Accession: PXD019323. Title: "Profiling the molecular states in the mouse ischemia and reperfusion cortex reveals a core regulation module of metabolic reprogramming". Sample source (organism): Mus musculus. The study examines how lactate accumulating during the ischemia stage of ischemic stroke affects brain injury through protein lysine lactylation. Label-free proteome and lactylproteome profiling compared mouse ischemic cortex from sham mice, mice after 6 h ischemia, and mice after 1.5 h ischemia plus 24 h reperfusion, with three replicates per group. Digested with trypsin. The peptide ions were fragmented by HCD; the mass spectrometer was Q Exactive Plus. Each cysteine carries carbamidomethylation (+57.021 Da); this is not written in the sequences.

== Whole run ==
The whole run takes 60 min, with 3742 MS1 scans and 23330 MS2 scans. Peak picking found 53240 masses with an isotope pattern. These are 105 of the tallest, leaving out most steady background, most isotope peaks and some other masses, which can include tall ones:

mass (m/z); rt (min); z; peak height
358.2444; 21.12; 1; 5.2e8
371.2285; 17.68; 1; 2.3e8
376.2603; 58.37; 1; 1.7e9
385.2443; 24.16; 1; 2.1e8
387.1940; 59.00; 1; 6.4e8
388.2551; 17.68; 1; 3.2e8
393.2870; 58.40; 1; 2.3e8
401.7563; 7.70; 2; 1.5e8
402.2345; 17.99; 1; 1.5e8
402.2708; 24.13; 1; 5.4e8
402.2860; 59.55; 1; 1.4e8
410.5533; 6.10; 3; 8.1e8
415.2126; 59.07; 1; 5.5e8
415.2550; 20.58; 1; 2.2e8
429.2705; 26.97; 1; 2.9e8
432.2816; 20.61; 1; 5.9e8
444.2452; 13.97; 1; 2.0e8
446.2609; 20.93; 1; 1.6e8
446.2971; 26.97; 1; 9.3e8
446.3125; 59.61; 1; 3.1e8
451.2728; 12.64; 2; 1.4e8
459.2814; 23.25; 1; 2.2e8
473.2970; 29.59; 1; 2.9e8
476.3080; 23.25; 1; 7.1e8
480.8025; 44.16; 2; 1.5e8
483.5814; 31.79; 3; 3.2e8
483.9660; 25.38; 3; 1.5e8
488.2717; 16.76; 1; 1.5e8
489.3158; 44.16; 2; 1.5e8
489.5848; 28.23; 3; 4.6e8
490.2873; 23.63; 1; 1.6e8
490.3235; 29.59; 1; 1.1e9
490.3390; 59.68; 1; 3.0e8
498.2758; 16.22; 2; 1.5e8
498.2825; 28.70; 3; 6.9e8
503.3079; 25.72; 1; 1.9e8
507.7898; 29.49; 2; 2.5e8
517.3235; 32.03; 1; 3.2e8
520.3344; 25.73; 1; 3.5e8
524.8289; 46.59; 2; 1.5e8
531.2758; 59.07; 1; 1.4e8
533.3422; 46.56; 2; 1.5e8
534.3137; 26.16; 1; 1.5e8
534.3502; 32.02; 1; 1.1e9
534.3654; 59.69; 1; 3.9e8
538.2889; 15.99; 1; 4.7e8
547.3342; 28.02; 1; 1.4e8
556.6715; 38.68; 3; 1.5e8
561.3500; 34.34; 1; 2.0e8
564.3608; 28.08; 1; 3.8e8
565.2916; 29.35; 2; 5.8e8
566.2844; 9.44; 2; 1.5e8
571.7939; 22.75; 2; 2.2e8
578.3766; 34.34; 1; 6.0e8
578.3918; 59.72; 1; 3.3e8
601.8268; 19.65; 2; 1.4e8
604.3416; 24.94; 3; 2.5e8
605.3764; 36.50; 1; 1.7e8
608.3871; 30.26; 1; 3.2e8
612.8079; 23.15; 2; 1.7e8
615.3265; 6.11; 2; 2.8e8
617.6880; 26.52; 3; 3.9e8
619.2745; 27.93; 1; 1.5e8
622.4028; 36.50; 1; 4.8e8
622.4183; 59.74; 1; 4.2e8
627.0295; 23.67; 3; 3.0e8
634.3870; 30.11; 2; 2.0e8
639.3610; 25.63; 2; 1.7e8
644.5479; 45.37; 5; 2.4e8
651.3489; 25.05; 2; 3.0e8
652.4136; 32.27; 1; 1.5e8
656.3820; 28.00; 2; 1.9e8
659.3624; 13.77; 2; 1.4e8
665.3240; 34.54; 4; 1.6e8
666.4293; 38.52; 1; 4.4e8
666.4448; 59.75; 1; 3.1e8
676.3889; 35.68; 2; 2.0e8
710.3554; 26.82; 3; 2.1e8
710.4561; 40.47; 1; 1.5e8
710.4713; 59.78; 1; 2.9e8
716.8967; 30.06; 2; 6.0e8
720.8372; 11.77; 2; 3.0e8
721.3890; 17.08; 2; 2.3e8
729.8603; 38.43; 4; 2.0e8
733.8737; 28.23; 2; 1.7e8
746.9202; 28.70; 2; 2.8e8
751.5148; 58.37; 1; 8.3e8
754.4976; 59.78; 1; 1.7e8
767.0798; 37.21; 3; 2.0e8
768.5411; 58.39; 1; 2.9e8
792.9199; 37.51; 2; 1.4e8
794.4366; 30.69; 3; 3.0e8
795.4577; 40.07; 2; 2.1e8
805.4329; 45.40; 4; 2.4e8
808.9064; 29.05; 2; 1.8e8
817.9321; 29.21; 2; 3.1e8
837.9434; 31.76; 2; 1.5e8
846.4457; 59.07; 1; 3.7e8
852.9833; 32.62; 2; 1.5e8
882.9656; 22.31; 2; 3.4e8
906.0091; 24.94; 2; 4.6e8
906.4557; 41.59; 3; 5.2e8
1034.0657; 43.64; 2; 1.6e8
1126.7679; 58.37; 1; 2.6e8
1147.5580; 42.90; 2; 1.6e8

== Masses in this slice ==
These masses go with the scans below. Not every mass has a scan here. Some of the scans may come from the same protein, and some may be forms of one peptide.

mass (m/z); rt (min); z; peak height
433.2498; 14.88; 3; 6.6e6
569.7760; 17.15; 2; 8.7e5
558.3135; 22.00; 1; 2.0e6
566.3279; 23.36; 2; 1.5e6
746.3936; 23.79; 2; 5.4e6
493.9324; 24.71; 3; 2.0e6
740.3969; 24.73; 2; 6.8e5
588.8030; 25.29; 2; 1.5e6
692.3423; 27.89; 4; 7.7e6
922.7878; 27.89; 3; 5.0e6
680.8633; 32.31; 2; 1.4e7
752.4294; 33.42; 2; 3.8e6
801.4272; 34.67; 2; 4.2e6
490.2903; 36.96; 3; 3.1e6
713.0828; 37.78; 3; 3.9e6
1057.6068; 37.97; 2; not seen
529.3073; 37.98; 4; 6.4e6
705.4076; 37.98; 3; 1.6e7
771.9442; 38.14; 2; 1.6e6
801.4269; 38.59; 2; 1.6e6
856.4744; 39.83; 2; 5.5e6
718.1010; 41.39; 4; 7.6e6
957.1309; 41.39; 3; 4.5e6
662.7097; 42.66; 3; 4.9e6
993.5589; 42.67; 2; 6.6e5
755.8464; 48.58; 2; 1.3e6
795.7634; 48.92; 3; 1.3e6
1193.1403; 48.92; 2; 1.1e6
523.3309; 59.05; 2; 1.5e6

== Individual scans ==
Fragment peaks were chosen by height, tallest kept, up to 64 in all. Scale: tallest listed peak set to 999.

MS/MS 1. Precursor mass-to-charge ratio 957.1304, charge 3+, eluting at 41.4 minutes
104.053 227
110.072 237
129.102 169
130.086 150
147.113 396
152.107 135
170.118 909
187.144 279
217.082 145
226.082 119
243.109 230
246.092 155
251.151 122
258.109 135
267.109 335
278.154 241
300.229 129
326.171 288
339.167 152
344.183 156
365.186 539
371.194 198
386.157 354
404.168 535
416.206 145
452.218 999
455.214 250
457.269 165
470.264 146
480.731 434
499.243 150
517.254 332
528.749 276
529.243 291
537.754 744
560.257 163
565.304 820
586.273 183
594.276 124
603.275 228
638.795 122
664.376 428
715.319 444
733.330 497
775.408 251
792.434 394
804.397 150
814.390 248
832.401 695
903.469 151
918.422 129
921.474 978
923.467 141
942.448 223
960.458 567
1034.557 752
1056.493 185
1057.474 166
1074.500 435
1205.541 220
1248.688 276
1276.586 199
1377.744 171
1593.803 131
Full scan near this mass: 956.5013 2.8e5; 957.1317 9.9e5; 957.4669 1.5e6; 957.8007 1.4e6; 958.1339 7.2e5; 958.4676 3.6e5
Peptide: EHHLSEVQNMASEEK(hib)LEQVLSSMK
Certainty: good
Explained peaks: {"452.218": "y4", "921.474": "y8", "565.304": "y5", "1034.557": "y9", "537.754": "b9^2", "832.401": "b7", "960.458": "b8", "365.186": "y3", "404.168": "b3", "733.330": "b6", "715.319": "b6-H2O", "1074.500": "b9", "480.731": "b8^2", "664.376": "y6", "147.113": "y1", "792.434": "y7", "386.157": "b3-H2O", "267.109": "b2", "517.254": "b4", "529.243": "b9-NH3^2", "326.171": "internal EK(hib)-H2O", "528.749": "b9-H2O^2", "1248.688": "y10", "775.408": "y7-NH3", "814.390": "b7-H2O", "278.154": "y2", "110.072": "imm(H)", "243.109": "internal QN", "603.275": "b10^2", "104.053": "imm(M)", "942.448": "b8-H2O", "1205.541": "b10", "1276.586": "b11", "371.194": "internal LEQ", "1056.493": "b9-H2O", "586.273": "b5-H2O", "1377.744": "y11", "129.102": "y1-H2O", "1057.474": "b9-NH3", "457.269": "internal EK(hib)L", "560.257": "internal SEEK(hib)", "344.183": "internal EK(hib)", "246.092": "internal NM", "903.469": "y8-H2O", "130.086": "y1-NH3", "499.243": "b4-H2O", "470.264": "internal LEQV", "217.082": "internal SE", "258.109": "internal EQ", "1593.803": "y13", "918.422": "b15^2", "594.276": "b10-H2O^2", "251.151": "internal HL", "638.795": "b11^2"}

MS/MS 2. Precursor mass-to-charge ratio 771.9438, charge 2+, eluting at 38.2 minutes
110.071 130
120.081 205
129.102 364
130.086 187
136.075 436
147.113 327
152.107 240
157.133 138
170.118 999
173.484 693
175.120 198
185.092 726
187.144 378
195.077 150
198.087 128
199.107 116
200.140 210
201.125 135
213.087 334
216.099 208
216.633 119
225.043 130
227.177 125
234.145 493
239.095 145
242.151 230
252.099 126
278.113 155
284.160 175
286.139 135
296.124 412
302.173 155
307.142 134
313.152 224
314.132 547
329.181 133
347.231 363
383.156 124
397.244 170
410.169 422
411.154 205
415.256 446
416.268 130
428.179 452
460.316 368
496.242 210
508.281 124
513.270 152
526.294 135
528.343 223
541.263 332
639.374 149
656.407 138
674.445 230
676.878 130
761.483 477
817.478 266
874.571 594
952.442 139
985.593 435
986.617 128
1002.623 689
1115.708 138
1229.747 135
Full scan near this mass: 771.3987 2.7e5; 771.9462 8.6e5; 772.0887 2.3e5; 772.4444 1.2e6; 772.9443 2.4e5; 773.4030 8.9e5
Peptide: DPTNIQLSK(hib)LLSK
Certainty: good
Explained peaks: {"185.092": "a2", "1002.623": "y8", "874.571": "y7", "314.132": "b3", "234.145": "y2", "761.483": "y6", "428.179": "b4", "415.256": "internal LSK(hib)", "985.593": "y8-NH3", "410.169": "b4-H2O", "296.124": "b3-H2O", "460.316": "y4", "129.102": "y1-H2O", "347.231": "y3", "213.087": "b2", "541.263": "b5", "147.113": "y1", "674.445": "y5", "242.151": "internal IQ", "313.152": "internal PTN", "528.343": "internal LSK(hib)L", "216.099": "internal TN", "411.154": "b4-NH3", "130.086": "y1-NH3", "284.160": "internal SK(hib)-H2O", "397.244": "internal LSK(hib)-H2O", "302.173": "internal SK(hib)", "513.270": "a5", "195.077": "b2-H2O", "1115.708": "y9", "286.139": "a3", "201.125": "internal LS", "1229.747": "y10", "329.181": "internal TNI", "198.087": "internal TN-H2O", "227.177": "internal LL", "199.107": "internal PT"}

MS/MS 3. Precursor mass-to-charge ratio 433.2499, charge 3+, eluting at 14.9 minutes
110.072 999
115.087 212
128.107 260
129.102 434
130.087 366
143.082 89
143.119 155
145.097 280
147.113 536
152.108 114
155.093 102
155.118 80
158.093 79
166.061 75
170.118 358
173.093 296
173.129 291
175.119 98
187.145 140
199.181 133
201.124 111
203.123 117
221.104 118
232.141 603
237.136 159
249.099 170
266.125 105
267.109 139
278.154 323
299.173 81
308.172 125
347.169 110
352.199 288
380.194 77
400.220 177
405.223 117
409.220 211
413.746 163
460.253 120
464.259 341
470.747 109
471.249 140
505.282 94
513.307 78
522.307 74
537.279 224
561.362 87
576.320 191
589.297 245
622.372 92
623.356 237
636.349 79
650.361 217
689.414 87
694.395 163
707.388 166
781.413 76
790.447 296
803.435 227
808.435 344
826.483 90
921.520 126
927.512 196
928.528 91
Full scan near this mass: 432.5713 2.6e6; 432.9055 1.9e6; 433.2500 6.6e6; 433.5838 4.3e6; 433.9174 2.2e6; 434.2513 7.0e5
Peptide: VTAVHK(hib)ANIMK
Certainty: good
Explained peaks: {"110.072": "imm(H)", "147.113": "y1", "129.102": "y1-H2O", "130.087": "y1-NH3", "464.259": "y7^2", "278.154": "y2", "790.447": "y6", "173.129": "a2", "537.279": "internal HK(hib)AN", "409.220": "internal TAVH", "927.512": "y7", "576.320": "y5", "400.220": "internal K(hib)AN", "308.172": "internal AVH", "201.124": "b2", "505.282": "y4", "299.173": "internal ANI", "513.307": "internal K(hib)ANI", "522.307": "internal AVHK(hib)"}

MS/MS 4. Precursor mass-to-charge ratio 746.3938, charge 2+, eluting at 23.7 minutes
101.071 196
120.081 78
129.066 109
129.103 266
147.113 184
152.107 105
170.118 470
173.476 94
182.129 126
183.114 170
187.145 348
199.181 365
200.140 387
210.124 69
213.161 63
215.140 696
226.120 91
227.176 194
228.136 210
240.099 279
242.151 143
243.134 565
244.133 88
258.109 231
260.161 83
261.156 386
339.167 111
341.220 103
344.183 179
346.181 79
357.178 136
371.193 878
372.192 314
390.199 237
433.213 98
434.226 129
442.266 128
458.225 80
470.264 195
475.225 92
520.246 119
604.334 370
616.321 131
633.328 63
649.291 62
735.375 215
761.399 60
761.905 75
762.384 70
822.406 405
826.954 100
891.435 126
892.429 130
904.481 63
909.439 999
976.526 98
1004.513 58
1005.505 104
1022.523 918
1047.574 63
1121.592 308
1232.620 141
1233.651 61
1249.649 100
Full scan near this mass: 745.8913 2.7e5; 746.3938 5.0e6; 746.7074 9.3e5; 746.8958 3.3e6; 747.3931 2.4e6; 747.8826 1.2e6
Peptide: LEQVLSSMK(hib)ENK
Certainty: good
Explained peaks: {"909.439": "y7", "1022.523": "y8", "371.193": "b3", "215.140": "a2", "243.134": "b2", "822.406": "y6", "200.140": "internal QV-CO", "261.156": "y2", "604.334": "y4", "372.192": "y3-H2O", "1121.592": "y9", "240.099": "internal EQ-H2O", "129.103": "y1-H2O", "390.199": "y3", "258.109": "internal EQ", "735.375": "y5", "228.136": "internal QV", "101.071": "imm(Q)", "470.264": "b4", "147.113": "y1", "344.183": "internal K(hib)E", "1232.620": "y10-NH3", "357.178": "internal EQV", "616.321": "b10^2", "442.266": "a4", "891.435": "y7-H2O", "520.246": "internal SSMK(hib)", "339.167": "internal EQV-H2O", "1005.505": "y8-NH3", "341.220": "internal QVL", "1249.649": "y10", "433.213": "internal SMK(hib)", "475.225": "internal MK(hib)E", "244.133": "y2-NH3", "458.225": "internal K(hib)EN", "346.181": "internal MK(hib)", "213.161": "internal VL", "1004.513": "y8-H2O"}

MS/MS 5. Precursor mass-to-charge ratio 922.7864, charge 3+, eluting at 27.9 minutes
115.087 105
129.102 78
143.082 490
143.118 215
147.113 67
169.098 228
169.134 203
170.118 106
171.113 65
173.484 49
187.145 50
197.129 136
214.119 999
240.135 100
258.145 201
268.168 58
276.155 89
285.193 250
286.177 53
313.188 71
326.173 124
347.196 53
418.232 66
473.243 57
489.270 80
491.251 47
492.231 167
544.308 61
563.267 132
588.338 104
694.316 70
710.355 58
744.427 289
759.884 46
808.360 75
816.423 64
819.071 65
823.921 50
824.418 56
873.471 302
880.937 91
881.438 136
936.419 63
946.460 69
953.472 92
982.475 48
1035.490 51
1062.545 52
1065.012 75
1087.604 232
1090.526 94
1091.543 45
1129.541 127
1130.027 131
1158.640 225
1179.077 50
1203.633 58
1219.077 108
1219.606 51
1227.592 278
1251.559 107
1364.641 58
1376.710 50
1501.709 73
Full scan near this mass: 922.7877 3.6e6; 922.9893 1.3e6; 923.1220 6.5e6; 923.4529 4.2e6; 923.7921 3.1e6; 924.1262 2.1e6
Peptide: AAAVPVEFK(hib)EHHLSEVQNMASEEK
Certainty: good
Explained peaks: {"214.119": "b3", "143.082": "b2", "1227.592": "y20^2", "285.193": "a4", "143.118": "internal AV-CO", "169.134": "internal VP-CO", "258.145": "y2-H2O", "492.231": "y4", "197.129": "internal VP", "563.267": "y5", "1129.541": "y18^2", "326.173": "internal PVE", "1219.077": "y20-NH3^2", "1251.559": "y11", "115.087": "a2", "276.155": "y2", "129.102": "y1-H2O", "808.360": "y7", "1065.012": "y17^2", "1501.709": "y13", "313.188": "b4", "694.316": "y6", "147.113": "y1", "171.113": "internal AV", "816.423": "internal PVEFK(hib)E", "936.419": "y8", "268.168": "internal AVP", "1364.641": "y12", "473.243": "internal PVEF", "1035.490": "y9", "1179.077": "y19^2", "982.475": "y16-H2O^2", "491.251": "internal EFK(hib)"}

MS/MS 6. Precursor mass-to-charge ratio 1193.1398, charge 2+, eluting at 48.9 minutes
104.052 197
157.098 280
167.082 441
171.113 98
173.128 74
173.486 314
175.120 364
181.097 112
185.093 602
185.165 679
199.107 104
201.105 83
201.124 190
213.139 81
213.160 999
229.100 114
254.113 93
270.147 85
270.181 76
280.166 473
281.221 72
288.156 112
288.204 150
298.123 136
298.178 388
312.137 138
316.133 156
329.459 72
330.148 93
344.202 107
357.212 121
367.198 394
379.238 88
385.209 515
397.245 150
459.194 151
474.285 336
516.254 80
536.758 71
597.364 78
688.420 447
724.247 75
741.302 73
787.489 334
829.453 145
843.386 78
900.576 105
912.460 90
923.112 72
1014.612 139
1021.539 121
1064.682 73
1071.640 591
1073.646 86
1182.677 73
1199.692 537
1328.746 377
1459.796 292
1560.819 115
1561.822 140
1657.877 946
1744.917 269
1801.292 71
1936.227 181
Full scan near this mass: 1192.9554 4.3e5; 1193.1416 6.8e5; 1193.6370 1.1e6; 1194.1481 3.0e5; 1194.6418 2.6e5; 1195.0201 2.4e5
Peptide: VLMPSLSPTMEQGNIVK(hib)WLR
Certainty: good
Explained peaks: {"213.160": "b2", "1657.877": "y13", "185.165": "a2", "185.093": "internal PS", "1071.640": "y8", "1199.692": "y9", "385.209": "internal PSLS", "280.166": "internal PSL-H2O", "688.420": "y4", "167.082": "internal PS-H2O", "298.178": "internal PSL", "1328.746": "y10", "175.120": "y1", "474.285": "y3", "787.489": "y5", "1459.796": "y11", "157.098": "internal PS-CO", "1744.917": "y14", "104.052": "imm(M)", "201.124": "internal SL", "316.133": "internal MPS", "459.194": "internal PTME", "288.204": "y2", "829.453": "y13^2", "1561.822": "y12 iso1", "1014.612": "y7", "312.137": "internal PTM-H2O", "298.123": "internal MPS-H2O", "1021.539": "y17^2", "1560.819": "y12", "229.100": "internal MP", "288.156": "internal SLS", "181.097": "internal PT-H2O", "344.202": "b3", "900.576": "y6", "199.107": "internal PT", "171.113": "internal PT-CO", "330.148": "internal PTM", "270.147": "internal SLS-H2O", "201.105": "internal MP-CO", "173.128": "internal SL-CO", "1182.677": "y9-NH3"}

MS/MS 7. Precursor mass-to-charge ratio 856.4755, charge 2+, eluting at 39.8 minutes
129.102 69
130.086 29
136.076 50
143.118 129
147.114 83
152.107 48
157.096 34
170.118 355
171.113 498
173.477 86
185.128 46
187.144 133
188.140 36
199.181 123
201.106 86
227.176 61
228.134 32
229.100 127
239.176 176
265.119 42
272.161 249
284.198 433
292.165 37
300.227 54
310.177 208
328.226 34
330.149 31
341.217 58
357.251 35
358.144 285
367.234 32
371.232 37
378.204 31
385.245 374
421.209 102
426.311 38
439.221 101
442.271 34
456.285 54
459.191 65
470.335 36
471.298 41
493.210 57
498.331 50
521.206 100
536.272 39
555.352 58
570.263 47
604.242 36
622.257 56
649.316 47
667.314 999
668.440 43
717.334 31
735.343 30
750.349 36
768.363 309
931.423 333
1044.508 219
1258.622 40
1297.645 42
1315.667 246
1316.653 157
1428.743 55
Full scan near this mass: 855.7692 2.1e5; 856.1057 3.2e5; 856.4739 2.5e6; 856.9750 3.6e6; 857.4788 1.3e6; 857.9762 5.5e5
Peptide: VAIIGK(hib)IYTPMEYK
Certainty: good
Explained peaks: {"667.314": "y5", "171.113": "b2", "284.198": "b3", "385.245": "internal IGK(hib)", "931.423": "y7", "768.363": "y6", "358.144": "internal PME", "272.161": "internal GK(hib)", "1315.667": "y10", "1044.508": "y8", "310.177": "y2", "143.118": "a2", "229.100": "internal PM", "199.181": "internal II-CO", "421.209": "y3-H2O", "439.221": "y3", "521.206": "internal PMEY", "201.106": "internal PM-CO", "147.114": "y1", "129.102": "y1-H2O", "459.191": "internal TPME", "227.176": "internal II", "493.210": "internal YTPM", "1428.743": "y11", "300.227": "internal K(hib)I-CO", "498.331": "internal IIGK(hib)", "136.076": "imm(Y)", "570.263": "y4", "185.128": "internal AI", "668.440": "b6", "265.119": "internal YT", "1297.645": "y10-H2O", "292.165": "y2-H2O", "750.349": "y6-H2O", "328.226": "internal K(hib)I", "378.204": "internal IYT", "330.149": "internal TPM", "130.086": "y1-NH3"}

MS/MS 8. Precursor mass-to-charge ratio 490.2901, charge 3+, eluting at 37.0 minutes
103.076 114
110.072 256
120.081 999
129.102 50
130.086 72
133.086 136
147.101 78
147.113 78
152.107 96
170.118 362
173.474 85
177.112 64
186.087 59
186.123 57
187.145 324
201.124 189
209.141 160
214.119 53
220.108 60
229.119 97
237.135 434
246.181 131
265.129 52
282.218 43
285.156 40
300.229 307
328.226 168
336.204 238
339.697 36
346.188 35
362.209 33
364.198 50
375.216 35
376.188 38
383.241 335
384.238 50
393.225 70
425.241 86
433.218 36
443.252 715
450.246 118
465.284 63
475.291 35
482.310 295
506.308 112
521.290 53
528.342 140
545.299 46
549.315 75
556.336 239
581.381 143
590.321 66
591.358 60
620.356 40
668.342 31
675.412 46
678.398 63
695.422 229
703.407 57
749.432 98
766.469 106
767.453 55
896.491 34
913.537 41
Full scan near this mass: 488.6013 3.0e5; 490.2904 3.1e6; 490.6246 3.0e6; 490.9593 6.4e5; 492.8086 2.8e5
Peptide: K(hib)LDLFANVVHVK
Certainty: good
Explained peaks: {"120.081": "imm(F)", "443.252": "b3", "237.135": "internal VH", "383.241": "y3", "187.145": "a1", "300.229": "a2", "482.310": "y4", "110.072": "imm(H)", "556.336": "b4", "336.204": "internal VVH", "695.422": "y6", "201.124": "internal LD-CO", "328.226": "b2", "209.141": "internal VH-CO", "581.381": "y5", "528.342": "a4", "246.181": "y2", "450.246": "internal NVVH", "766.469": "y7", "749.432": "y7-NH3", "229.119": "internal LD", "425.241": "b3-H2O", "147.113": "y1", "130.086": "y1-NH3", "465.284": "y4-NH3", "678.398": "y6-NH3", "186.087": "internal AN", "186.123": "internal NV-CO", "703.407": "b5", "214.119": "internal NV", "129.102": "y1-H2O", "675.412": "a5", "913.537": "y8", "285.156": "internal ANV", "376.188": "internal DLF", "339.697": "y6-NH3^2", "375.216": "y7-NH3^2", "896.491": "y8-NH3"}

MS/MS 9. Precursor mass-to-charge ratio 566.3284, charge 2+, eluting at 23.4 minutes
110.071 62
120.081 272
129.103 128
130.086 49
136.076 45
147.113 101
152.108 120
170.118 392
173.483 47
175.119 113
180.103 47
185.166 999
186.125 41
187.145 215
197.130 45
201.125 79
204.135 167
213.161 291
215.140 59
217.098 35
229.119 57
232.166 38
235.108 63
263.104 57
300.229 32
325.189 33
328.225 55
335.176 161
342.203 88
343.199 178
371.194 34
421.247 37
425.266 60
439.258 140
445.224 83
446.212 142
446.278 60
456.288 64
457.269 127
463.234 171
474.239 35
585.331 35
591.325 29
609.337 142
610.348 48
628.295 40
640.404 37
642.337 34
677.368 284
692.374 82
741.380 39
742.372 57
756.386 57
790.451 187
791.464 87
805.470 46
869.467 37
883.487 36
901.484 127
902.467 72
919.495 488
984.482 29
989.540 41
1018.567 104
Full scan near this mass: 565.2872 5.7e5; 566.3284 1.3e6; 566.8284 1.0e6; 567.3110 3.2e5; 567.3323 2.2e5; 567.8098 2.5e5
Peptide: LVELK(hib)QMGK
Certainty: good
Explained peaks: {"185.166": "a2", "919.495": "y7", "213.161": "b2", "677.368": "y5", "790.451": "y6", "343.199": "internal K(hib)Q", "463.234": "y4", "204.135": "y2", "335.176": "y3", "446.212": "y4-NH3", "439.258": "internal ELK(hib)-H2O", "129.103": "y1-H2O", "901.484": "y7-H2O", "457.269": "internal ELK(hib)", "1018.567": "y8", "147.113": "y1", "342.203": "b3", "445.224": "y4-H2O", "201.125": "internal VE-CO", "902.467": "y7-NH3", "229.119": "internal VE", "328.225": "internal LK(hib)", "130.086": "y1-NH3", "186.125": "y2-H2O", "474.239": "internal K(hib)QM", "300.229": "internal LK(hib)-CO"}

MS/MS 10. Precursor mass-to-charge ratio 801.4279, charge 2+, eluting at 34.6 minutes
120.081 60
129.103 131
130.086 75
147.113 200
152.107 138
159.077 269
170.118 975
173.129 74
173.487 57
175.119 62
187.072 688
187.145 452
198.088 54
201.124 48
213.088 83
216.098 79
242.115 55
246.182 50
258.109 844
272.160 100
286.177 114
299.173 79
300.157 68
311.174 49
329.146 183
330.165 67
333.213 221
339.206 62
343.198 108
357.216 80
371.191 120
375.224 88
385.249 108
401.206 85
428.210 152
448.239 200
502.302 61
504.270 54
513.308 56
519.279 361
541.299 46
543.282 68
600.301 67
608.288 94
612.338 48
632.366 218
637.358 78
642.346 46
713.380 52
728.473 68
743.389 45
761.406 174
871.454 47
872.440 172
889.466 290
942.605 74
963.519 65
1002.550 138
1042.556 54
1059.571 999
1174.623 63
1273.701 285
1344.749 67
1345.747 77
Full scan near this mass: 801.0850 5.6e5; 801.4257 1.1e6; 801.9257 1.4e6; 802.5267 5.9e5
Peptide: DAAAK(hib)GIQEIADSVK
Certainty: good
Explained peaks: {"1059.571": "y10", "258.109": "b3", "187.072": "b2", "519.279": "y5", "889.466": "y8", "1273.701": "y11", "159.077": "a2", "333.213": "y3", "632.366": "y6", "147.113": "y1", "448.239": "y4", "329.146": "b4", "761.406": "y7", "872.440": "y8-NH3", "1002.550": "y9", "129.103": "y1-H2O", "371.191": "internal IQE", "286.177": "internal AK(hib)", "343.198": "internal AK(hib)G", "385.249": "internal K(hib)GI", "272.160": "internal K(hib)G", "357.216": "internal AAK(hib)", "299.173": "internal GIQ", "637.358": "y11^2", "1345.747": "y12 iso1", "130.086": "y1-NH3", "300.157": "internal IAD", "543.282": "b5", "1344.749": "y12", "600.301": "b6", "513.308": "internal K(hib)GIQ", "713.380": "b7", "246.182": "y2", "871.454": "y8-H2O", "743.389": "y7-H2O"}

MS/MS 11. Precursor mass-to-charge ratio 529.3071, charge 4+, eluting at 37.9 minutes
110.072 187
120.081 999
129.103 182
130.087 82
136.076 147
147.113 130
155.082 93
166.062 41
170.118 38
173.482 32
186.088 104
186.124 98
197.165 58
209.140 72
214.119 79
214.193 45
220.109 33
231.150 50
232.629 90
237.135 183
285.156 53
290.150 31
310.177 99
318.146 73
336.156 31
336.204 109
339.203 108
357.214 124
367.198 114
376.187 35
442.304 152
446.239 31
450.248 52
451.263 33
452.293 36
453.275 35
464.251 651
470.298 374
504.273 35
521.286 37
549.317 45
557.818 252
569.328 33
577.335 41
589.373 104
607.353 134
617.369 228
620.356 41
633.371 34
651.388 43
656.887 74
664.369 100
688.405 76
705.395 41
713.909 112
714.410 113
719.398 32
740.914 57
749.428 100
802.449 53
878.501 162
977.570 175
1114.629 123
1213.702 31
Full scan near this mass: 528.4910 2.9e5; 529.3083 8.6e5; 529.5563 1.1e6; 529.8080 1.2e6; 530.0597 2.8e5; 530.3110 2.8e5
Peptide: KLDLFANVVHVK(hib)SLPGYK
Certainty: good
Explained peaks: {"120.081": "imm(F)", "464.251": "y4", "470.298": "b4", "557.818": "y9^2", "617.369": "b5", "110.072": "imm(H)", "237.135": "internal VH", "129.103": "y1-H2O", "977.570": "y8", "878.501": "y7", "442.304": "a4", "136.076": "imm(Y)", "607.353": "y10^2", "147.113": "y1", "357.214": "b3", "1114.629": "y9", "367.198": "y3", "714.410": "y12^2 iso1", "713.909": "y12^2", "336.204": "internal VVH", "339.203": "b3-H2O", "589.373": "a5", "186.088": "internal AN", "749.428": "y13^2", "664.369": "y6", "310.177": "y2", "186.124": "internal NV-CO", "155.082": "internal PG", "232.629": "y4^2", "130.087": "y1-NH3", "214.119": "internal NV", "688.405": "b6", "656.887": "y11^2", "318.146": "internal PGY", "209.140": "internal VH-CO", "740.914": "y13-NH3^2", "802.449": "b7", "285.156": "internal ANV", "450.248": "internal NVVH", "214.193": "a2", "577.335": "y5", "705.395": "y12-NH3^2", "452.293": "b4-H2O", "453.275": "b4-NH3", "376.187": "internal DLF", "451.263": "b8^2", "569.328": "b10^2", "1213.702": "y10", "446.239": "y4-H2O"}

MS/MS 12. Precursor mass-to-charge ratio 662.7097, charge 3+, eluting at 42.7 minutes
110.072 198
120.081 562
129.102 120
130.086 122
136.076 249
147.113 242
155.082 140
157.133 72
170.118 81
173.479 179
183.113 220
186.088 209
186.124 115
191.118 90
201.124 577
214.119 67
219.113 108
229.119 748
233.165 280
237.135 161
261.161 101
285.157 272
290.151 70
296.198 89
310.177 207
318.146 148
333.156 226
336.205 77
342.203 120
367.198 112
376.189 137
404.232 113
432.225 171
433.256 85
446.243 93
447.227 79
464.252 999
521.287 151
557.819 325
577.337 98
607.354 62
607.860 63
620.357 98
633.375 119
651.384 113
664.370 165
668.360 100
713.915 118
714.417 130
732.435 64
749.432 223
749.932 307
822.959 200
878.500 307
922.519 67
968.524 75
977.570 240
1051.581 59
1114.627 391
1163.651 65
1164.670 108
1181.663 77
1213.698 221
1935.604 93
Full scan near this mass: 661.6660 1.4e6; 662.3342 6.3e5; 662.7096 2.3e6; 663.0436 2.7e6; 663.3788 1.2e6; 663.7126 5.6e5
Relative to scan 11, the neutral mass is about 128.09 Da lighter. Shared peaks include that scan's y7, y8, y9, y9^2, y10, y10^2, y12^2 and y13^2. Shifted by that mass: that scan's b3 to 229.119 (b2 here), b4 to 342.203 (b3 here).
Peptide: LDLFANVVHVK(hib)SLPGYK
Certainty: good
Explained peaks: {"464.252": "y4", "229.119": "b2", "201.124": "a2", "120.081": "imm(F)", "1114.627": "y9", "557.819": "y9^2", "749.932": "y13^2 iso1", "878.500": "y7", "233.165": "internal LF-CO", "285.157": "internal ANV", "136.076": "imm(Y)", "147.113": "y1", "977.570": "y8", "333.156": "internal FAN", "749.432": "y13^2", "1213.698": "y10", "186.088": "internal AN", "310.177": "y2", "822.959": "y14^2", "110.072": "imm(H)", "432.225": "internal FANV", "664.370": "y6", "237.135": "internal VH", "318.146": "internal PGY", "155.082": "internal PG", "376.189": "internal DLF", "714.417": "y12^2 iso1", "130.086": "y1-NH3", "129.102": "y1-H2O", "342.203": "b3", "713.915": "y12^2", "186.124": "internal NV-CO", "367.198": "y3", "219.113": "internal FA", "261.161": "internal LF", "577.337": "y5", "446.243": "y4-H2O", "191.118": "internal FA-CO", "447.227": "y4-NH3", "336.205": "internal VVH", "214.119": "internal NV", "607.860": "y10^2 iso1", "607.354": "y10^2"}

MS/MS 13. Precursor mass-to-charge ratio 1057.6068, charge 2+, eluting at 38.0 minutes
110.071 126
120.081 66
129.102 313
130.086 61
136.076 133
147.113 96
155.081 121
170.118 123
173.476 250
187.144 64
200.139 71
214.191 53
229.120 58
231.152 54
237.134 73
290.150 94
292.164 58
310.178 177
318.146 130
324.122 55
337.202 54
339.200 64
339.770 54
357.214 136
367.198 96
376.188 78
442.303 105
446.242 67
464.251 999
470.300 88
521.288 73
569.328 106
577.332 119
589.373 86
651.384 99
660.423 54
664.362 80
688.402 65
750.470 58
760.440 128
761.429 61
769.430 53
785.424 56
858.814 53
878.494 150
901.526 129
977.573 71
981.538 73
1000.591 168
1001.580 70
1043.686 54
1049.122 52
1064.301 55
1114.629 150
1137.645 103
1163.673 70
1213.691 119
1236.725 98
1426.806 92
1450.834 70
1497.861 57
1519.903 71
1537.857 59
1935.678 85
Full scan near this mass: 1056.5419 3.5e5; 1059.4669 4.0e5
Same neutral mass as scan 11, at another charge and at about the same time. Shared peaks include scan 11's y3, y4, y5, y6, y7, y8, y9 and y10.
Peptide: KLDLFANVVHVK(hib)SLPGYK
Certainty: good
Explained peaks: {"464.251": "y4", "129.102": "y1-H2O", "310.178": "y2", "1000.591": "b9", "878.494": "y7", "1114.629": "y9", "357.214": "b3", "136.076": "imm(Y)", "318.146": "internal PGY", "901.526": "b8", "760.440": "b13-H2O^2", "110.071": "imm(H)", "155.081": "internal PG", "577.332": "y5", "1213.691": "y10", "569.328": "b10^2", "442.303": "a4", "1137.645": "b10", "1236.725": "b11", "147.113": "y1", "367.198": "y3", "1426.806": "y12", "470.300": "b4", "664.362": "y6", "376.188": "internal DLF", "237.134": "internal VH", "977.573": "y8", "1450.834": "b12", "446.242": "y4-H2O", "120.081": "imm(F)", "688.402": "b6", "339.200": "b3-H2O", "130.086": "y1-NH3", "1537.857": "b13", "292.164": "y2-H2O", "229.120": "internal LD", "1497.861": "y13", "785.424": "b7-NH3", "769.430": "b13^2", "214.191": "a2"}

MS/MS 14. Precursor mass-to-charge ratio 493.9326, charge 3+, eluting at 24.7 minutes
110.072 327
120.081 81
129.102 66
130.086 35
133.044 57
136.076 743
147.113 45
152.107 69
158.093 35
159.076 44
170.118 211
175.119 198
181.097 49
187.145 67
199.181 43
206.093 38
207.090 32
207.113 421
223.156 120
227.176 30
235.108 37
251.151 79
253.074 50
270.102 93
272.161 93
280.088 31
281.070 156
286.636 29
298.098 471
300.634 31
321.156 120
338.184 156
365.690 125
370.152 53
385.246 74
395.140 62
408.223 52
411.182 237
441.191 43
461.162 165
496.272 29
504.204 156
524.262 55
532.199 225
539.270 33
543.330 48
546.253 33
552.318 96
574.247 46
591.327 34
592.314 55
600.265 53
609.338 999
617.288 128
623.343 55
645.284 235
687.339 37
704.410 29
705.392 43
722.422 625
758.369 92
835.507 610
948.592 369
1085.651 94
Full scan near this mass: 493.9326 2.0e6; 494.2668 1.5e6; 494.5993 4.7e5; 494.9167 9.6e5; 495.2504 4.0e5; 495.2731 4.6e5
Peptide: AYCHILLGK(hib)YR
Certainty: good
Explained peaks: {"609.338": "y4", "136.076": "imm(Y)", "722.422": "y5", "835.507": "y6", "298.098": "internal CH", "207.113": "a2", "948.592": "y7", "110.072": "imm(H)", "411.182": "internal CHI", "645.284": "b5", "532.199": "b4", "175.119": "y1", "461.162": "internal YCH", "504.204": "a4", "338.184": "y2", "617.288": "a5", "321.156": "y2-NH3", "223.156": "internal HI-CO", "552.318": "y3", "1085.651": "y8", "270.102": "internal CH-CO", "272.161": "internal GK(hib)", "758.369": "b6", "251.151": "internal HI", "385.246": "internal LGK(hib)", "395.140": "b3", "133.044": "imm(C(cam))", "592.314": "y4-NH3", "623.343": "y9^2", "543.330": "y8^2", "574.247": "internal YCHI", "705.392": "y5-NH3", "199.181": "internal IL-CO", "235.108": "b2", "158.093": "y1-NH3", "591.327": "y4-H2O", "227.176": "internal IL"}

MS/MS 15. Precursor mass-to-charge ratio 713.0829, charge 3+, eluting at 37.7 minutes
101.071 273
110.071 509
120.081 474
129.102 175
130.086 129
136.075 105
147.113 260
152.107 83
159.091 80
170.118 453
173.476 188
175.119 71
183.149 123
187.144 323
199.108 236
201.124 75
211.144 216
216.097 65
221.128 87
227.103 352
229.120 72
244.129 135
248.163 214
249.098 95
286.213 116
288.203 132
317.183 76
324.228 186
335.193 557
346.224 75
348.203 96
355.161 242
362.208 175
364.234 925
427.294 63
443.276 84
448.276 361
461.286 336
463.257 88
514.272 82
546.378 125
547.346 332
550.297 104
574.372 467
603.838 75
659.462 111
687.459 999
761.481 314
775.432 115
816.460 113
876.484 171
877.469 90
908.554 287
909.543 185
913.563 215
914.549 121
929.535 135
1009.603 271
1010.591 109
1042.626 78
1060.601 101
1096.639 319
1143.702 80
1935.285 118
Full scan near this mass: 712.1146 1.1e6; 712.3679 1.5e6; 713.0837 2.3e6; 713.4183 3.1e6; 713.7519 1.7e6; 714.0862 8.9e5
Peptide: LLHPIIPEQSTFK(hib)VLSTK
Certainty: good
Explained peaks: {"687.459": "b6", "364.234": "b3", "335.193": "y3", "110.071": "imm(H)", "120.081": "imm(F)", "574.372": "b5", "448.276": "y4", "227.103": "internal PE", "461.286": "b4", "547.346": "y5", "1096.639": "y9", "761.481": "y6", "908.554": "y7", "101.071": "imm(Q)", "1009.603": "y8", "147.113": "y1", "355.161": "internal PEQ", "199.108": "internal PE-CO", "211.144": "internal PI", "913.563": "b8", "248.163": "y2", "324.228": "internal PII", "129.102": "y1-H2O", "362.208": "internal FK(hib)", "130.086": "y1-NH3", "546.378": "a5", "183.149": "internal PI-CO", "659.462": "a6", "348.203": "internal LHP", "463.257": "internal TFK(hib)", "443.276": "b4-H2O", "317.183": "y3-H2O", "603.838": "y10-H2O^2", "201.124": "internal LS", "346.224": "b3-H2O", "216.097": "internal QS", "427.294": "internal K(hib)VL"}

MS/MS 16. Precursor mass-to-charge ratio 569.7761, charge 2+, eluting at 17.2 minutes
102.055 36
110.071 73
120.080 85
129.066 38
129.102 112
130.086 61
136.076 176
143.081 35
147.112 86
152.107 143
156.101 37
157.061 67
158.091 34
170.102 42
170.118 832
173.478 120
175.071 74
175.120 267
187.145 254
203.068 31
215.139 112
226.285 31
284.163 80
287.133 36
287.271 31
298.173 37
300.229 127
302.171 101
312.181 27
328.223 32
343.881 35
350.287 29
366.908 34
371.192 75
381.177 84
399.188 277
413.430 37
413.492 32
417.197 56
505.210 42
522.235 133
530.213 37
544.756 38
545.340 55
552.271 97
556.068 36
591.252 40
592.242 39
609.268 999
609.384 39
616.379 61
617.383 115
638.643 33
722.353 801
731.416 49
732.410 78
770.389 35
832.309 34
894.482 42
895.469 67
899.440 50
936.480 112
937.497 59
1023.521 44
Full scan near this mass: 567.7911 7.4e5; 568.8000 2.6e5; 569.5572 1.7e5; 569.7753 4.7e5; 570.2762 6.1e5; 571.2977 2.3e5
Peptide: DSK(hib)ISSMER
Certainty: good
Explained peaks: {"609.268": "y5", "722.353": "y6", "399.188": "b3-H2O", "175.120": "y1", "522.235": "y4", "300.229": "internal K(hib)I-CO", "936.480": "y7", "302.171": "internal SK(hib)", "284.163": "internal SK(hib)-H2O", "175.071": "a2", "417.197": "b3", "1023.521": "y8", "505.210": "y4-NH3", "591.252": "y5-H2O", "592.242": "y5-NH3", "287.133": "y2-NH3", "102.055": "imm(E)", "158.091": "y1-NH3", "328.223": "internal K(hib)I", "203.068": "b2"}

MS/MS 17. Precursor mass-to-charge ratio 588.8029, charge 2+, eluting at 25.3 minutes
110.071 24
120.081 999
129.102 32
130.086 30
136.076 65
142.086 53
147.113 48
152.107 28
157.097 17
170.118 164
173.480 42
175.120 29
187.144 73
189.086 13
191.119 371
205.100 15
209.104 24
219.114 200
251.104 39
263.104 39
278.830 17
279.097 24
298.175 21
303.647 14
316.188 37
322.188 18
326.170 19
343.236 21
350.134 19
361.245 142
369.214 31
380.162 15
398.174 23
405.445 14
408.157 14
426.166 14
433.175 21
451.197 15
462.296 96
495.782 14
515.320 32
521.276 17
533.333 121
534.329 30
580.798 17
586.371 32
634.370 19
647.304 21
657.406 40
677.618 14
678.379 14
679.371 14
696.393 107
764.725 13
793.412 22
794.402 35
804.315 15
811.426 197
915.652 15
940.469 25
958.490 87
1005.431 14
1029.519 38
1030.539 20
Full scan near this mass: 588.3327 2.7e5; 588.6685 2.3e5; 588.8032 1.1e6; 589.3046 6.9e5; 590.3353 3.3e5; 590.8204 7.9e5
Peptide: FAFDYATK(hib)K
Certainty: good
Explained peaks: {"120.081": "imm(F)", "191.119": "a2", "219.114": "b2", "811.426": "y6", "361.245": "y2", "533.333": "y4", "696.393": "y5", "462.296": "y3", "958.490": "y7", "136.076": "imm(Y)", "147.113": "y1", "251.104": "internal DY-CO", "263.104": "internal FD", "1029.519": "y8", "316.188": "internal TK(hib)", "794.402": "y6-NH3", "515.320": "y4-H2O", "129.102": "y1-H2O", "130.086": "y1-NH3", "940.469": "y7-H2O", "279.097": "internal DY", "793.412": "y6-H2O", "298.175": "internal TK(hib)-H2O", "343.236": "y2-H2O", "350.134": "internal DYA", "426.166": "internal FDY", "678.379": "y5-H2O", "679.371": "y5-NH3"}

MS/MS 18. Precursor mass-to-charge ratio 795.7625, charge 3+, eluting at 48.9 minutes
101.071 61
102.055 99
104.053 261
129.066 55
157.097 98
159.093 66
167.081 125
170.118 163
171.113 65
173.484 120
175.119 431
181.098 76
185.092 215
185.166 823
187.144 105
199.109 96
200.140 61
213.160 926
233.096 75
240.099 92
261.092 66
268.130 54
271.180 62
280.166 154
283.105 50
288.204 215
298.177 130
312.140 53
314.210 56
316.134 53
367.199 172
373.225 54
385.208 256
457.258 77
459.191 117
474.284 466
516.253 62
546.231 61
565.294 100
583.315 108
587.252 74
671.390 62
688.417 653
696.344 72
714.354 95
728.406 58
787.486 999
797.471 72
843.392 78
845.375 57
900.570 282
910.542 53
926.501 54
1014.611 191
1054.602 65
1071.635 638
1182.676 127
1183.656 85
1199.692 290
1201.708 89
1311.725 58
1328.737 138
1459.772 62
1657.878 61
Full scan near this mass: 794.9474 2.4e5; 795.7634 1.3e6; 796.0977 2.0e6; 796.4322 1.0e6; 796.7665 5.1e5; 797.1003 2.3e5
The same neutral mass as scan 6, at another charge and at about the same time. The peaks in common include scan 6's y5, y6, y7, y8, y9, y10, y11 and y13.
Peptide: VLMPSLSPTMEQGNIVK(hib)WLR
Certainty: good
Explained peaks: {"787.486": "y5", "213.160": "b2", "185.166": "a2", "688.417": "y4", "1071.635": "y8", "474.284": "y3", "175.119": "y1", "1199.692": "y9", "900.570": "y6", "104.053": "imm(M)", "385.208": "internal PSLS", "185.092": "internal PS", "288.204": "y2", "1014.611": "y7", "280.166": "internal PSL-H2O", "1328.737": "y10", "298.177": "internal PSL", "1182.676": "y9-NH3", "167.081": "internal PS-H2O", "459.191": "internal PTME", "583.315": "internal PSLSPT", "102.055": "imm(E)", "157.097": "internal PS-CO", "199.109": "internal PT", "457.258": "y3-NH3", "181.098": "internal PT-H2O", "233.096": "internal TM", "587.252": "internal PTMEQ", "261.092": "internal ME", "159.093": "imm(W)", "171.113": "internal PT-CO", "1054.602": "y8-NH3", "671.390": "y4-NH3", "271.180": "y2-NH3", "1459.772": "y11", "101.071": "imm(Q)", "1657.878": "y13", "728.406": "b7", "314.210": "internal VK(hib)", "926.501": "b9", "316.134": "internal MPS"}

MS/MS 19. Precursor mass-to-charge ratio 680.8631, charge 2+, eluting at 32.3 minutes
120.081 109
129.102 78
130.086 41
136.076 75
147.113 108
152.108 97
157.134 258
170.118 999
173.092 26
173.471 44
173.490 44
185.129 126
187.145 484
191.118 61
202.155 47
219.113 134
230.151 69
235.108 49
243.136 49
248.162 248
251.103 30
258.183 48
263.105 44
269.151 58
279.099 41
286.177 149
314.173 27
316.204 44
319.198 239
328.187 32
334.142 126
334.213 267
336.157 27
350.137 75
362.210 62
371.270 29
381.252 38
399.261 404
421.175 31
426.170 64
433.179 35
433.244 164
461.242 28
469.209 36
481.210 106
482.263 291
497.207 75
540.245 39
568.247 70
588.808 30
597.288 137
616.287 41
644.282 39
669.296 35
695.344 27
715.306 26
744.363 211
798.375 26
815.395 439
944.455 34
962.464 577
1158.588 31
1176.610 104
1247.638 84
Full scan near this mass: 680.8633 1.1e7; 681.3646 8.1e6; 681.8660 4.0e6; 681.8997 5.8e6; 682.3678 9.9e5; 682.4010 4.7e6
Peptide: IAK(hib)FAFDYATK
Certainty: good
Explained peaks: {"962.464": "y8", "815.395": "y7", "399.261": "b3", "482.263": "y4", "334.213": "internal K(hib)F-CO", "157.134": "a2", "248.162": "y2", "319.198": "y3", "744.363": "y6", "433.244": "internal AK(hib)F", "286.177": "internal AK(hib)", "597.288": "y5", "219.113": "internal FA", "334.142": "internal AFD", "185.129": "b2", "120.081": "imm(F)", "147.113": "y1", "481.210": "internal FAFD", "1176.610": "y9", "1247.638": "y10", "129.102": "y1-H2O", "497.207": "internal AFDY", "350.137": "internal DYA", "136.076": "imm(Y)", "230.151": "y2-H2O", "426.170": "internal FDY", "362.210": "internal K(hib)F", "191.118": "internal FA-CO", "235.108": "internal YA", "258.183": "internal AK(hib)-CO", "263.105": "internal FD", "279.099": "internal DY", "130.086": "y1-NH3", "381.252": "b3-H2O", "944.455": "y8-H2O", "1158.588": "y9-H2O", "251.103": "internal DY-CO", "588.808": "y9^2", "371.270": "a3", "336.157": "internal YAT", "798.375": "y7-NH3", "173.092": "internal AT"}

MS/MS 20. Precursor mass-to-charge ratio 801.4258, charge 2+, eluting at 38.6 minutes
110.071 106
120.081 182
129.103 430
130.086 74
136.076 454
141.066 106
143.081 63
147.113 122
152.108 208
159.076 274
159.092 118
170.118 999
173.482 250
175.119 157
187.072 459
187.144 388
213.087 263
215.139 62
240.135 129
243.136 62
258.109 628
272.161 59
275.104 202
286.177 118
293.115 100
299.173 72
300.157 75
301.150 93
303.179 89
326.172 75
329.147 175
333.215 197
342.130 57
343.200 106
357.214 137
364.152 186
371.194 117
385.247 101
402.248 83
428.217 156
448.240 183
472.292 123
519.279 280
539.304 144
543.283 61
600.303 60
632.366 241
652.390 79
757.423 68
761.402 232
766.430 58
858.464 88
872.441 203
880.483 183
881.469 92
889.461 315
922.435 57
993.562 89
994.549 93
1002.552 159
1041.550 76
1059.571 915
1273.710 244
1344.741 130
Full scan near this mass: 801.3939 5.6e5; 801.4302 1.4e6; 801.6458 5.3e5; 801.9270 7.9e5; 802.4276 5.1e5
Same precursor as scan 10, but 4 min later. The peaks in common include scan 10's y5, y6, y7, y8, y9, y10, y11 and y12.
Peptide: DAAAK(hib)GIQEIADSVK
Certainty: good
Explained peaks: {"1059.571": "y10", "258.109": "b3", "187.072": "b2", "129.103": "y1-H2O", "889.461": "y8", "519.279": "y5", "159.076": "a2", "1273.710": "y11", "632.366": "y6", "761.402": "y7", "872.441": "y8-NH3", "333.215": "y3", "448.240": "y4", "329.147": "b4", "1002.552": "y9", "428.217": "internal GIQE", "357.214": "internal AAK(hib)", "1344.741": "y12", "147.113": "y1", "286.177": "internal AK(hib)", "371.194": "internal IQE", "343.200": "internal AK(hib)G", "385.247": "internal K(hib)GI", "301.150": "a4", "1041.550": "y10-H2O", "300.157": "internal IAD", "130.086": "y1-NH3", "299.173": "internal GIQ", "143.081": "internal AA", "243.136": "internal EI", "215.139": "internal EI-CO", "543.283": "b5", "600.303": "b6", "272.161": "internal K(hib)G"}

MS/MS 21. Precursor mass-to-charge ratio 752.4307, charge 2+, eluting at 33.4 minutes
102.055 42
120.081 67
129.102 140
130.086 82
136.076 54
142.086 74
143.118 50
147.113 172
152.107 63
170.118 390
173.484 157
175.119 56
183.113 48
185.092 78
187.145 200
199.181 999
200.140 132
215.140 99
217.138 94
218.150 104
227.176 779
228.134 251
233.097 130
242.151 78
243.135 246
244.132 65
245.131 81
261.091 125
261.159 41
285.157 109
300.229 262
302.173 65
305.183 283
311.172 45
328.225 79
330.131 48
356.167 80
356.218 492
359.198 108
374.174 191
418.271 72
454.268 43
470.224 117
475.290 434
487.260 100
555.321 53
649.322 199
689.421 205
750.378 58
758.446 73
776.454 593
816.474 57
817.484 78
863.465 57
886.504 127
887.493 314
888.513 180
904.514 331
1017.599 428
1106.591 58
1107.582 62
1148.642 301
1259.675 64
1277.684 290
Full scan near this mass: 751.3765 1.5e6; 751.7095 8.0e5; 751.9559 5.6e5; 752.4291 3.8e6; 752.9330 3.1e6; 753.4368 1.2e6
Peptide: LLEMLQSK(hib)GLSAK
Certainty: good
Explained peaks: {"199.181": "a2", "227.176": "b2", "776.454": "y7", "356.218": "b3", "475.290": "y5", "1017.599": "y9", "904.514": "y8", "887.493": "y8-NH3", "1148.642": "y10", "1277.684": "y11", "305.183": "y3", "243.135": "internal LE", "689.421": "y6", "374.174": "internal LEM", "147.113": "y1", "129.102": "y1-H2O", "200.140": "y2-H2O", "233.097": "internal EM-CO", "886.504": "y8-H2O", "261.091": "internal EM", "218.150": "y2", "487.260": "b4", "215.140": "internal LE-CO", "217.138": "internal ML-CO", "130.086": "y1-NH3", "245.131": "internal ML", "356.167": "internal LEM-H2O", "328.225": "a3", "242.151": "internal LQ", "758.446": "y7-H2O", "418.271": "y4", "302.173": "internal SK(hib)", "1259.675": "y11-H2O", "102.055": "imm(E)"}

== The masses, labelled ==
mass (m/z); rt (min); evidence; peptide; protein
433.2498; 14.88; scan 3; VTAVHK(hib)ANIMK; Idh3b
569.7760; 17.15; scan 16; DSK(hib)ISSMER; Erc1
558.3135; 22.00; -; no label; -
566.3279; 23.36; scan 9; LVELK(hib)QMGK; Pdhx
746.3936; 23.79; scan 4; LEQVLSSMK(hib)ENK; Idh3b
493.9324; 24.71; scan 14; AYCHILLGK(hib)YR; Sugt1
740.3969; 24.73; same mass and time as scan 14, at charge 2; AYCHILLGK(hib)YR; Sugt1
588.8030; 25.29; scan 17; FAFDYATK(hib)K; Idh3b
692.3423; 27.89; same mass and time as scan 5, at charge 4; AAAVPVEFK(hib)EHHLSEVQNMASEEK; Idh3b
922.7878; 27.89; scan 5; AAAVPVEFK(hib)EHHLSEVQNMASEEK; Idh3b
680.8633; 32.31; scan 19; IAK(hib)FAFDYATK; Idh3b
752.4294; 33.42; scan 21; LLEMLQSK(hib)GLSAK; Erc1
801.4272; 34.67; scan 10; DAAAK(hib)GIQEIADSVK; Pdhx
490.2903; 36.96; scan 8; K(hib)LDLFANVVHVK; Idh3b
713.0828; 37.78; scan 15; LLHPIIPEQSTFK(hib)VLSTK; Sugt1
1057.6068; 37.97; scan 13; KLDLFANVVHVK(hib)SLPGYK; Idh3b
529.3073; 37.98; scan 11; KLDLFANVVHVK(hib)SLPGYK; Idh3b
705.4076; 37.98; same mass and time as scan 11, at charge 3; KLDLFANVVHVK(hib)SLPGYK; Idh3b
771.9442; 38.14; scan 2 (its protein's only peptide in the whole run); DPTNIQLSK(hib)LLSK; Sptan1 (rests on one peptide)
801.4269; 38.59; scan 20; DAAAK(hib)GIQEIADSVK; Pdhx
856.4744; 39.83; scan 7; VAIIGK(hib)IYTPMEYK; Idh3b
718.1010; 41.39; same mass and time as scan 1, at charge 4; EHHLSEVQNMASEEK(hib)LEQVLSSMK; Idh3b
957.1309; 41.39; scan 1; EHHLSEVQNMASEEK(hib)LEQVLSSMK; Idh3b
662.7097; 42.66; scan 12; LDLFANVVHVK(hib)SLPGYK; Idh3b
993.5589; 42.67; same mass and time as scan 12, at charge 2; LDLFANVVHVK(hib)SLPGYK; Idh3b
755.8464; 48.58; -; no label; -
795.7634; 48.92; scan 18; VLMPSLSPTMEQGNIVK(hib)WLR; Pdhx
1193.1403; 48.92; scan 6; VLMPSLSPTMEQGNIVK(hib)WLR; Pdhx
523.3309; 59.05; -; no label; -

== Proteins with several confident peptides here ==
- Scans 1, 3, 4, 5, 7, 8, 11, 12, 13, 17 and 19: 10 peptides of Isocitrate dehydrogenase [NAD] subunit, mitochondrial (Idh3b, Q91VA7). These scans cover residues 72-121, 134-151, 196-207 and 212-222 of its 384 residues.
- Scans 6, 9, 10, 18 and 20: 3 peptides of Pyruvate dehydrogenase protein X component, mitochondrial (Pdhx, Q8BKZ9). These scans cover residues 59-78, 219-227 and 380-394 of its 501 residues.
- Scans 14 and 15: 2 peptides of Protein SGT1 homolog (Sugt1, Q9CX34). These scans cover residues 52-62 and 195-212 of its 336 residues.
- Scans 16 and 21: 2 peptides of ELKS/Rab6-interacting/CAST family member 1 (Erc1, Q99MI1). These scans cover residues 312-324 and 388-396 of its 1120 residues.